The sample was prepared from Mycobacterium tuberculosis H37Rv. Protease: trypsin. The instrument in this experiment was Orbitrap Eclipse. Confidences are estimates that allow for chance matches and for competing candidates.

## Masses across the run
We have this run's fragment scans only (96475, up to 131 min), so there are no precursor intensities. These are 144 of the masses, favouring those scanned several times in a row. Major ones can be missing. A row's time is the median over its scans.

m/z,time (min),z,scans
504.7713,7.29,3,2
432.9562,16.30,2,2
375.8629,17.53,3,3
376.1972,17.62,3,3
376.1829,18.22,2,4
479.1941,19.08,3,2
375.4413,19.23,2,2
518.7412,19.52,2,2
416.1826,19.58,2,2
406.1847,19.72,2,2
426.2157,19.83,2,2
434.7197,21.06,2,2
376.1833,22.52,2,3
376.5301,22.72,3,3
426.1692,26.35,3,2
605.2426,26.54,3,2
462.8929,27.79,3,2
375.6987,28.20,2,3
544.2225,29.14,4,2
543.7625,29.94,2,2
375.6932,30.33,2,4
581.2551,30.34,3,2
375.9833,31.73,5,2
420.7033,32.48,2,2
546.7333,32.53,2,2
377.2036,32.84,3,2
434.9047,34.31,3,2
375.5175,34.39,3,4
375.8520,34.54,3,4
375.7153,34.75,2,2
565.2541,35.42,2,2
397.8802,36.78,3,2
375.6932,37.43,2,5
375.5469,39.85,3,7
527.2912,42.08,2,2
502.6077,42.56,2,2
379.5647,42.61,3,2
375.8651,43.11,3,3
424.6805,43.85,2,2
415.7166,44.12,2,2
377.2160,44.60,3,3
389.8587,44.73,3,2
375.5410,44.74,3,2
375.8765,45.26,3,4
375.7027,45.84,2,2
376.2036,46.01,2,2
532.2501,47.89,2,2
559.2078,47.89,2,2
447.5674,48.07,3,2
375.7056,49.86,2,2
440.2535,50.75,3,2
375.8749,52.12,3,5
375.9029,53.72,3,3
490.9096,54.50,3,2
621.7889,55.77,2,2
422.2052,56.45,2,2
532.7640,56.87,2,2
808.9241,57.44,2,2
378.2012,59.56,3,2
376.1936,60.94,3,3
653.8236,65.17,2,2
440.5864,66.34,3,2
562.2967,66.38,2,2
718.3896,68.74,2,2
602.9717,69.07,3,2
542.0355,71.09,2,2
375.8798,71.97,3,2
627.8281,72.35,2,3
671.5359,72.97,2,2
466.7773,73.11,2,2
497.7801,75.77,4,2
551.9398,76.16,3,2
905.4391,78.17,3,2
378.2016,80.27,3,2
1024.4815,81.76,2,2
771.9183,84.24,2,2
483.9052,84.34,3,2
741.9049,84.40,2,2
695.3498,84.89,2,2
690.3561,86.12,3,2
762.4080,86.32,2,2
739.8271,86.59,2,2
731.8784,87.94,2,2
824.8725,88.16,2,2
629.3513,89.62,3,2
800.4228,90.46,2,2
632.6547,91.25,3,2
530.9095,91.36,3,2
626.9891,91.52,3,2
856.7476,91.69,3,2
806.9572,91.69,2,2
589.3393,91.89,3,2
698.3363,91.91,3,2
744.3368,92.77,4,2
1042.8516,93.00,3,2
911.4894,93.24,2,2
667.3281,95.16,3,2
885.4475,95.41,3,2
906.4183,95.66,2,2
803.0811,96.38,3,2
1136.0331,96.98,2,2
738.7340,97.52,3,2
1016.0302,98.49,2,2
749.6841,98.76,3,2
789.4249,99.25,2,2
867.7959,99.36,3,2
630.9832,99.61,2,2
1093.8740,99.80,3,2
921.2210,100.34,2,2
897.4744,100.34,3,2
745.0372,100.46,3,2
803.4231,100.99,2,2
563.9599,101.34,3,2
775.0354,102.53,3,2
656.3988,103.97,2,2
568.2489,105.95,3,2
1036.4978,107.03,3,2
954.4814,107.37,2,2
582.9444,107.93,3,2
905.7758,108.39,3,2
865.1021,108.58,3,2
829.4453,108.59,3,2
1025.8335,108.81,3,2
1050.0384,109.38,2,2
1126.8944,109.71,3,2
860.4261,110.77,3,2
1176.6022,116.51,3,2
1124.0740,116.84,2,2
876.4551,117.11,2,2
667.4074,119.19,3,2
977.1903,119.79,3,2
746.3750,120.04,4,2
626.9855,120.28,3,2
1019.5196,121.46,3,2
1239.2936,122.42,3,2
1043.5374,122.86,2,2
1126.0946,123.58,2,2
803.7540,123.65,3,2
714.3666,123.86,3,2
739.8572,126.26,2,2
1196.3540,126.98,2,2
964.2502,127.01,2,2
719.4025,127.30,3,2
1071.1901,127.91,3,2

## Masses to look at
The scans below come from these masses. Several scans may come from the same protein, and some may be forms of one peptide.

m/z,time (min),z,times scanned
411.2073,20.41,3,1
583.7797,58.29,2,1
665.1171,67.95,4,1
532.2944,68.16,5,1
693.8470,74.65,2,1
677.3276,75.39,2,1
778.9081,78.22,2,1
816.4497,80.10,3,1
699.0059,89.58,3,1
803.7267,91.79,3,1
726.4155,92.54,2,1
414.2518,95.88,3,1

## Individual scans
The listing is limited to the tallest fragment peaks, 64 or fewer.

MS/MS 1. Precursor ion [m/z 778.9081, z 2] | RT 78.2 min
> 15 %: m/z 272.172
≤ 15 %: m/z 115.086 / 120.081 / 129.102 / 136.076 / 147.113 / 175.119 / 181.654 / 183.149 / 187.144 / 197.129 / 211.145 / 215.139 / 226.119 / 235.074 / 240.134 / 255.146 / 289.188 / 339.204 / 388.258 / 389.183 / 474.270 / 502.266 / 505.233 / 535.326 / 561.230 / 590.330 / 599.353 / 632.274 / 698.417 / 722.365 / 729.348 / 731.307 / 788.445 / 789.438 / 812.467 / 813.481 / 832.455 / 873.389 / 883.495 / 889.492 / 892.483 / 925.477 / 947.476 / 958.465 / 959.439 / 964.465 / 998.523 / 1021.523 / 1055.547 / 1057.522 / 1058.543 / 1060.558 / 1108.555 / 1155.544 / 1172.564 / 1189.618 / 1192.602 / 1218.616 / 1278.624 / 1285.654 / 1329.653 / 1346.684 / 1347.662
Matched peaks: 136.076 is imm. Y | 175.119 is y1 | 183.149 is a2 | 211.145 is b2 | 226.119 is int. PQ | 255.146 is y2-NH3 | 272.172 is y2 | 339.204 is b3 | 389.183 is int. PQY | 474.270 is a4 | 502.266 is b4 | 561.230 is int. PQYGD | 599.353 is y5 | 698.417 is y6 | 722.365 is y13++ | 812.467 is y7 | 883.495 is y8 | 958.465 is b9 | 998.523 is y9 | 1055.547 is y10 | 1057.522 is b10 | 1218.616 is y11 | 1285.654 is b12 | 1329.653 is y12-NH3 | 1346.684 is y12
Rank 1: LPQYGDANVVLDPR (almost certain)
Source protein: Putative antitoxin VapB45 (vapB45, O53464)
Probable co-eluting peptide: LTSM[+15.9949]SEDELFVAAK (2+, m/z 778.88): 147.113 is y1 | 215.139 is b2 | 289.188 is y3 | 388.258 is y4 | 535.326 is y5 | 892.483 is y8 | 1021.523 is y9 | 1108.555 is y10

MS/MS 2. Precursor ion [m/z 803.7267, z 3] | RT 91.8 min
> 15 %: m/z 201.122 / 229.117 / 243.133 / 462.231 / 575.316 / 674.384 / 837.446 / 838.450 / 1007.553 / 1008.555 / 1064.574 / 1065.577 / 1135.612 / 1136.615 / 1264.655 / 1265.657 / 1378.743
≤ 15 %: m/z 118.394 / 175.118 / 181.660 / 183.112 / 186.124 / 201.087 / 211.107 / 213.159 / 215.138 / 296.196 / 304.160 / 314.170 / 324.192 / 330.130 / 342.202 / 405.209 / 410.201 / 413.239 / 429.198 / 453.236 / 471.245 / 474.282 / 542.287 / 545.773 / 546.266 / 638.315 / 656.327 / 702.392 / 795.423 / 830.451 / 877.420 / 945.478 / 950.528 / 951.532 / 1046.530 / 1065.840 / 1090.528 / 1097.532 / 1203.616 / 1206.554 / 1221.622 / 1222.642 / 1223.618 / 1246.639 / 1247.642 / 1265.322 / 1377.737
Matched peaks: 175.118 is y1 | 186.124 is a2 | 474.282 is y3 | 545.773 is b11++ | 702.392 is y5 | 830.451 is y7 | 945.478 is y8 | 1046.530 is y9 | 1090.528 is b11 | 1203.616 is b12 | 1206.554 is y10
Rank 1: NVGPHALASQDLC[+57.0215]TDGAEVLWR (highly likely)
Source protein: Putative antitoxin VapB45 (vapB45, O53464)
Probable co-eluting peptide: EVIEAGGLYVLGTER (2+, m/z 803.43): 229.117 is b2 | 304.160 is y2 | 342.202 is b3 | 405.209 is y3 | 462.231 is y4 | 471.245 is b4 | 575.316 is y5 | 656.327 is b7 | 674.384 is y6 | 837.446 is y7 | 950.528 is y8 | 1007.553 is y9 | 1064.574 is y10 | 1135.612 is y11 | 1264.655 is y12 | 1377.737 is y13

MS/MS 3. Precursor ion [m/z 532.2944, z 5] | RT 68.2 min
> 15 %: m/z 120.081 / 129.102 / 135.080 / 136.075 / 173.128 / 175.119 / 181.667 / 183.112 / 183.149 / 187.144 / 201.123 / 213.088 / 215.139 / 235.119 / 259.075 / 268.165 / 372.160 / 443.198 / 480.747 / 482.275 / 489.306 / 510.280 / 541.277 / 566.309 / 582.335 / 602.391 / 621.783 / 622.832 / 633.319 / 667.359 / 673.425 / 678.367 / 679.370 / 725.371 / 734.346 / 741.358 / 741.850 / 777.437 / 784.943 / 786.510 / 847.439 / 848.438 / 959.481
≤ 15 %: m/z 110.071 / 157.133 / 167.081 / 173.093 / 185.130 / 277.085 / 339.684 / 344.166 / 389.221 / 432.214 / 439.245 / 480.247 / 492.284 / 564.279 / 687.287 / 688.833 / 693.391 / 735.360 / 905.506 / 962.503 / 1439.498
Matched peaks: 110.071 is imm. H | 175.119 is y1 | 268.165 is int. PAV | 339.684 is b7++ | 389.221 is b8++ | 439.245 is b4 | 480.247 is y9++ | 510.280 is b5 | 622.832 is y12++ | 678.367 is b7 | 679.370 is y13++ | 725.371 is y7 | 777.437 is b8 | 784.943 is b16-NH3++ | 905.506 is b9 | 959.481 is y9 | 962.503 is b10
Rank 1: RPANAPAVQGQPIITALPHPTGSHAR (highly likely)
Source protein: Putative antitoxin VapB45 (vapB45, O53464)
Probable co-eluting peptide: EM[+15.9949]LAITGAIK (2+, m/z 531.80): 277.085 is b2 | 489.306 is y5 | 602.391 is y6 | 673.425 is y7 | 786.510 is y8

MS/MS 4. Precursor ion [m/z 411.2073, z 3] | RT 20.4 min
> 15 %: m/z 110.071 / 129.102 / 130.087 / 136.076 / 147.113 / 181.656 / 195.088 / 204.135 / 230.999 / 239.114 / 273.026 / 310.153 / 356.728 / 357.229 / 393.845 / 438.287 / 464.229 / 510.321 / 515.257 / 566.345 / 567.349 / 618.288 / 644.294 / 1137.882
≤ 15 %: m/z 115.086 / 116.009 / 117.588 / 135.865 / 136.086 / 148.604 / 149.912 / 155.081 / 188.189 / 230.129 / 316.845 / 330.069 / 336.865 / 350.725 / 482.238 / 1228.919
Matched peaks: 129.102 is y1-H2O | 130.087 is y1-NH3 | 147.113 is y1 | 204.135 is y2 | 230.129 is y5++ | 515.257 is b6
Rank 1: VAAAMASGGGPGTGK (highly likely)
Source protein: Conserved protein (Rv2183c, O53517)

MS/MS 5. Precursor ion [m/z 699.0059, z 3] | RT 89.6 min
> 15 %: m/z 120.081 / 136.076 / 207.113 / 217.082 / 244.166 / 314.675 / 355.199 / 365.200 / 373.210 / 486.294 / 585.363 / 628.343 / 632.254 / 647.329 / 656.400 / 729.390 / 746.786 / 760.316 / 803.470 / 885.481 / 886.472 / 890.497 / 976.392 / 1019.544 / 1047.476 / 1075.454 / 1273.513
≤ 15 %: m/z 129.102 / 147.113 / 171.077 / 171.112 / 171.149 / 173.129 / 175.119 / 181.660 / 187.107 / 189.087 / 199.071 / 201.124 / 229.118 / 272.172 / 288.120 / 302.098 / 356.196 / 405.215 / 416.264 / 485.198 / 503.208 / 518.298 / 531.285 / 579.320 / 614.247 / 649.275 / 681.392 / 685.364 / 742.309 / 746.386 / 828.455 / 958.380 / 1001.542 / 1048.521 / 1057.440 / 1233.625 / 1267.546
Matched peaks: 120.081 is imm. F | 136.076 is imm. Y | 175.119 is y1 | 302.098 is int. ADD | 314.675 is y5++ | 355.199 is int. GVTP | 356.196 is y6-H2O++ | 365.200 is y6++ | 416.264 is y3 | 531.285 is y4 | 628.343 is y5 | 729.390 is y6 | 746.386 is b8 | 828.455 is y7 | 885.481 is y8 | 1047.476 is b11 | 1267.546 is b13
Rank 1: AGATFQAVADDYGVTPDQLR (highly likely)
Source protein: Putative antitoxin VapB45 (vapB45, O53464)
Probable co-eluting peptide: TDASQEQTDVESFAVLEPK (3+, m/z 698.67): 147.113 is y1 | 217.082 is b2 | 244.166 is y2 | 288.120 is b3 | 373.210 is y3 | 486.294 is y4 | 503.208 is b5 | 585.363 is y5 | 632.254 is b6 | 656.400 is y6 | 760.316 is b7 | 803.470 is y7 | 890.497 is y8 | 976.392 is b9 | 1019.544 is y9 | 1075.454 is b10

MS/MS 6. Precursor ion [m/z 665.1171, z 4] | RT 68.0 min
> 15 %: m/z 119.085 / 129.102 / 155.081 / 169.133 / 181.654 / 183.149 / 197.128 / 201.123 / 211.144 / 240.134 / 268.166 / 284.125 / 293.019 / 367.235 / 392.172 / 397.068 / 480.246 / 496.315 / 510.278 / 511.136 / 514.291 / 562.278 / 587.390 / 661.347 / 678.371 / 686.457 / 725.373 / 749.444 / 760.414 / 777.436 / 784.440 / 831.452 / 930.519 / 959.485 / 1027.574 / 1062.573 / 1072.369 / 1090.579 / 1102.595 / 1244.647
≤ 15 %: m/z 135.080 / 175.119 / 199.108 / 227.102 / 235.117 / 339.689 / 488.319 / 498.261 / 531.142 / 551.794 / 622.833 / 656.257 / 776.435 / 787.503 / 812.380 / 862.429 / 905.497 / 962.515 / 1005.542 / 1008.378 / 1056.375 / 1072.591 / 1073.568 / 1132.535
The same neutral mass as scan 3, at another charge and at about the same time. The peaks in common include that scan's b8, b9, b10, y1, y7, y9, y9++ and y12++.
Matched peaks: 175.119 is y1 | 240.134 is int. APA | 268.166 is int. PAV | 339.689 is b7++ | 480.246 is y9++ | 496.315 is int. PIITA | 510.278 is b5 | 622.833 is y12++ | 661.347 is b7-NH3 | 678.371 is b7 | 725.373 is y7 | 749.444 is a8 | 760.414 is b8-NH3 | 777.436 is b8 | 784.440 is y15++ | 862.429 is y8 | 905.497 is b9 | 959.485 is y9 | 962.515 is b10 | 1090.579 is b11 | 1244.647 is y12
Rank 1: RPANAPAVQGQPIITALPHPTGSHAR (highly likely)
Source protein: Putative antitoxin VapB45 (vapB45, O53464)
Probable co-eluting peptide: ATEPVAVVGIGC[+57.0215]R (2+, m/z 664.85): 392.172 is y3 | 498.261 is b5 | 562.278 is y5 | 831.452 is y8 | 930.519 is y9 | 1027.574 is y10

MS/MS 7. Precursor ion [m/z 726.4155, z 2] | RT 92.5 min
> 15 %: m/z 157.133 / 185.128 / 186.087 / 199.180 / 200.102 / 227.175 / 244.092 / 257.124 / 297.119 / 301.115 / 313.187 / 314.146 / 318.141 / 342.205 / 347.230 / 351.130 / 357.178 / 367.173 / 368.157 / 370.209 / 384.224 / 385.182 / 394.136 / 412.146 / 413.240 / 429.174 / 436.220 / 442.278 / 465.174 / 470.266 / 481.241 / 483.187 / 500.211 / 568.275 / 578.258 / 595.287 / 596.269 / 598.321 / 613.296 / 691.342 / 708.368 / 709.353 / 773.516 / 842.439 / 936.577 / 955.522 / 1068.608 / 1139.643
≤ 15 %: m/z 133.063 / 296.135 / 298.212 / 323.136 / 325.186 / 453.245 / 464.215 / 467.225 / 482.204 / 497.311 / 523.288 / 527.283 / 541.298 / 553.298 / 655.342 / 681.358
Matched peaks: 157.133 is a2 | 185.128 is b2 | 298.212 is int. AIL | 313.187 is b3 | 342.205 is int. ILD | 384.224 is b4 | 413.240 is int. AILD | 442.278 is y4 | 497.311 is b5 | 842.439 is y8 | 955.522 is y9 | 1068.608 is y10 | 1139.643 is y11
Rank 1: LAQAILDGIDPAVR (highly likely)
Source protein: Conserved protein (Rv2183c, O53517)

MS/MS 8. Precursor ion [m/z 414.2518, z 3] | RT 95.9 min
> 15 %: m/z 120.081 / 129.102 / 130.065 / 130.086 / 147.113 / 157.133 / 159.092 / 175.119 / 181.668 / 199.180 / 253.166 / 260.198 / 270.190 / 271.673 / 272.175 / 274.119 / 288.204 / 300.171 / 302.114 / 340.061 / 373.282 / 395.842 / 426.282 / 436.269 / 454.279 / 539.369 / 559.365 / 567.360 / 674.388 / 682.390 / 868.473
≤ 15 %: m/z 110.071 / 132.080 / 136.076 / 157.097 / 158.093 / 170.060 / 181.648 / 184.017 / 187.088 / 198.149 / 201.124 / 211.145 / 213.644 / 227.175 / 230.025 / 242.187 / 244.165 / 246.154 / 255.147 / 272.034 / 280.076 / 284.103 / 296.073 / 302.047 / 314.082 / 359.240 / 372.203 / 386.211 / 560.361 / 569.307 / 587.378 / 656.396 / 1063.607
Matched peaks: 129.102 is y1-H2O | 130.086 is y1-NH3 | 147.113 is y1 | 159.092 is imm. W | 175.119 is b3-H2O++ | 199.180 is int. LI-CO | 201.124 is int. SL | 227.175 is int. LI | 242.187 is y2-H2O | 253.166 is b2-NH3 | 260.198 is y2 | 270.190 is b2 | 271.673 is y4-NH3++ | 272.175 is int. WL-CO | 274.119 is int. DW-CO | 300.171 is int. WL | 302.114 is int. DW | 373.282 is y3 | 426.282 is a4 | 436.269 is b4-H2O | 454.279 is b4 | 539.369 is a5 | 559.365 is y4 | 567.360 is b5 | 674.388 is y5 | 682.390 is b6 | 868.473 is b7
Rank 1: IRPSLDWLIK (almost certain)
Source protein: Putative antitoxin VapB45 (vapB45, O53464)

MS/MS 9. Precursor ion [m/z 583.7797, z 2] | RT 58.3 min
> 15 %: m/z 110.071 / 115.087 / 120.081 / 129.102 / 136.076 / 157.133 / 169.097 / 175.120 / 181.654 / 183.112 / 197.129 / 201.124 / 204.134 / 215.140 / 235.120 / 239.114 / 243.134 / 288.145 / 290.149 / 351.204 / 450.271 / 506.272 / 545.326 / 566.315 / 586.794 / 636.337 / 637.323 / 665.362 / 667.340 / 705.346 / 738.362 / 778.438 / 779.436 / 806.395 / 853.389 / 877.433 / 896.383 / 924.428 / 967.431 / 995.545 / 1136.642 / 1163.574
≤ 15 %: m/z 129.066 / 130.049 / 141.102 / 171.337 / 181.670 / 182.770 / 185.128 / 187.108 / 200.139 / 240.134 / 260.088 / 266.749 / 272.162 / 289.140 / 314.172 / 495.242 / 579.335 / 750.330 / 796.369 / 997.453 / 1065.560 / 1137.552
Matched peaks: 120.081 is imm. F | 129.102 is y1-H2O | 187.108 is y2-NH3 | 204.134 is y2 | 215.140 is a2 | 243.134 is b2 | 314.172 is b3 | 351.204 is y3 | 450.271 is y4 | 636.337 is y6 | 796.369 is y7 | 853.389 is y8 | 924.428 is y9
Rank 1: EIAGC[+57.0215]GEVFGK (almost certain)
Source protein: Possible penicillin-binding lipoprotein (Rv2864c, O33346)

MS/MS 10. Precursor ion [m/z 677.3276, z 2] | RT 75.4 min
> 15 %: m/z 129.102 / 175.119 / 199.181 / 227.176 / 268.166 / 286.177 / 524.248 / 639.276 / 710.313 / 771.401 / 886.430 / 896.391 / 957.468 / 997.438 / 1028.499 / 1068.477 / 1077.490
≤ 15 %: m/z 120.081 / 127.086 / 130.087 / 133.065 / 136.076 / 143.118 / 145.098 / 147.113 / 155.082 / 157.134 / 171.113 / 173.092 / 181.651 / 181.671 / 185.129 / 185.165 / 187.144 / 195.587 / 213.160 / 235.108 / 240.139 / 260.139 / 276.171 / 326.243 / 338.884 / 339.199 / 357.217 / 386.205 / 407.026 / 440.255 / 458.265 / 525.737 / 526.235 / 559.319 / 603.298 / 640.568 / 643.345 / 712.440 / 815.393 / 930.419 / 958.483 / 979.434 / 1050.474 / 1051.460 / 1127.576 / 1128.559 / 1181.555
Matched peaks: 136.076 is imm. Y | 145.098 is a2 | 155.082 is b2-H2O | 157.134 is int. LA-CO | 173.092 is b2 | 175.119 is y1 | 185.129 is int. LA | 268.166 is b3-H2O | 286.177 is b3 | 339.199 is b4-H2O | 357.217 is b4 | 440.255 is b5-H2O | 458.265 is b5 | 524.248 is y4 | 525.737 is y9-H2O++ | 526.235 is y9-NH3++ | 639.276 is y5 | 710.313 is y6 | 896.391 is y7 | 979.434 is y8-H2O | 997.438 is y8 | 1051.460 is y9-NH3 | 1068.477 is y9 | 1181.555 is y10
Rank 1: ATLATWADGYER (almost certain)
Source protein: Putative antitoxin VapB45 (vapB45, O53464)
Probable co-eluting peptide: LLVAADPDAELAR (2+, m/z 677.37): 227.176 is b2 | 326.243 is b3 | 559.319 is y5 | 771.401 is y7 | 886.430 is y8 | 957.468 is y9 | 1028.499 is y10 | 1127.576 is y11

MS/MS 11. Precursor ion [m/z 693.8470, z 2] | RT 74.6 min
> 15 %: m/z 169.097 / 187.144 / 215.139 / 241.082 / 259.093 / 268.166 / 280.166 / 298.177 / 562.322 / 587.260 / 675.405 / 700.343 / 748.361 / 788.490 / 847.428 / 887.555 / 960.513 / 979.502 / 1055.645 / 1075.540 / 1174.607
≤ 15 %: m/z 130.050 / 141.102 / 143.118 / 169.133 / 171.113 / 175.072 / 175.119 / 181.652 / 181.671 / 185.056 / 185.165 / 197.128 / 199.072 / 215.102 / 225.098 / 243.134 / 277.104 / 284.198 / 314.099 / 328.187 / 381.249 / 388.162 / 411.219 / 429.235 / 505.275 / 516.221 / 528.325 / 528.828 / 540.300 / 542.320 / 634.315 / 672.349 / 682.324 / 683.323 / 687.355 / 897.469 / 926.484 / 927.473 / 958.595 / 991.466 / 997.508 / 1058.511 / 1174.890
Matched peaks: 130.050 is y1-H2O | 225.098 is b2 | 259.093 is y2-H2O | 277.104 is y2 | 280.166 is int. PVT-H2O | 298.177 is int. PVT | 381.249 is int. AIPV | 388.162 is b3 | 516.221 is b4 | 540.300 is int. PVTIE | 587.260 is b5 | 672.349 is a6 | 682.324 is b6-H2O | 683.323 is b6-NH3 | 687.355 is y6 | 700.343 is b6 | 979.502 is b9-H2O | 997.508 is b9
Rank 1: SHYQAIPVTIEE (almost certain)
Source protein: Conserved protein (Rv2183c, O53517)
Probable co-eluting peptide: DSEPAVILTTAAAK (2+, m/z 693.88): 562.322 is y6 | 675.405 is y7 | 788.490 is y8 | 887.555 is y9 | 926.484 is b9 | 958.595 is y10 | 1055.645 is y11

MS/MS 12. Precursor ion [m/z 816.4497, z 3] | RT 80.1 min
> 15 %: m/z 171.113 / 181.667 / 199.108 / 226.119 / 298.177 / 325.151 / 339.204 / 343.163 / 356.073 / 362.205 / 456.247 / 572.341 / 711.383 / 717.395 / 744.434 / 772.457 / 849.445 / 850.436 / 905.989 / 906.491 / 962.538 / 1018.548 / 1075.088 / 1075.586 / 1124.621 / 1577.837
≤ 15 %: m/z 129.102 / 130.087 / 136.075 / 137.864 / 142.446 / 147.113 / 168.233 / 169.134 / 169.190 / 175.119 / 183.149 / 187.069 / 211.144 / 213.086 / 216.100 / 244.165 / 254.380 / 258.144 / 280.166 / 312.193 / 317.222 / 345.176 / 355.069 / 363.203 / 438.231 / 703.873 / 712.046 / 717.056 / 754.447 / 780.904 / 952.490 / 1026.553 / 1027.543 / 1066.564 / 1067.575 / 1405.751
Matched peaks: 129.102 is y1-H2O | 130.087 is y1-NH3 | 147.113 is y1 | 171.113 is a2 | 183.149 is int. PI-CO | 199.108 is b2 | 211.144 is int. PI | 216.100 is int. SQ | 226.119 is int. PQ | 258.144 is y2-NH3 | 280.166 is b3-H2O | 298.177 is b3 | 312.193 is int. TPI | 339.204 is int. PQL | 345.176 is y3-NH3 | 362.205 is y3 | 572.341 is y5 | 717.056 is y21+++ | 717.395 is y21+++ iso1 | 744.434 is y7 | 849.445 is y17++ | 905.989 is y18++ | 906.491 is y18++ iso1 | 962.538 is y19++ | 1026.553 is y20++ | 1066.564 is y21-NH3++ | 1075.088 is y21++ | 1075.586 is y21++ iso1 | 1124.621 is y22++
Rank 1: TPVPQLIAGRPTAVEGDATPISQK selected as M+1 (highly likely)
Source protein: Possible penicillin-binding lipoprotein (Rv2864c, O33346)

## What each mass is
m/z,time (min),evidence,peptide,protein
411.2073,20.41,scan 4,VAAAMASGGGPGTGK,Conserved protein (O53517)
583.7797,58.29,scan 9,EIAGC[+57.0215]GEVFGK,Possible penicillin-binding lipoprotein (O33346)
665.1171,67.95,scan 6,RPANAPAVQGQPIITALPHPTGSHAR,vapB45
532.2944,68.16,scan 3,RPANAPAVQGQPIITALPHPTGSHAR,vapB45
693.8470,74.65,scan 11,SHYQAIPVTIEE,Conserved protein (O53517)
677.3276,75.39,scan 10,ATLATWADGYER,vapB45
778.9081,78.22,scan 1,LPQYGDANVVLDPR,vapB45
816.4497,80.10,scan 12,TPVPQLIAGRPTAVEGDATPISQK selected as M+1,Possible penicillin-binding lipoprotein (O33346)
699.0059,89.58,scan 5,AGATFQAVADDYGVTPDQLR,vapB45
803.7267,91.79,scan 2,NVGPHALASQDLC[+57.0215]TDGAEVLWR,vapB45
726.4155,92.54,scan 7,LAQAILDGIDPAVR,Conserved protein (O53517)
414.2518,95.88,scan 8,IRPSLDWLIK,vapB45

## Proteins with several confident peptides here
- Scans 1, 2, 3, 5, 6, 8 and 10: 6 peptides of Putative antitoxin VapB45 (vapB45, O53464). These scans cover residues 30-67, 92-123, 175-188 and 212-231 of its 239 residues.
- Scans 4, 7 and 11: 3 peptides of Conserved protein (Rv2183c, O53517). These scans cover residues 15-43 and 120-131 of its 131 residues.
- Scans 9 and 12: 2 peptides of Possible penicillin-binding lipoprotein (Rv2864c, O33346). These scans cover residues 497-520 and 540-550 of its 603 residues.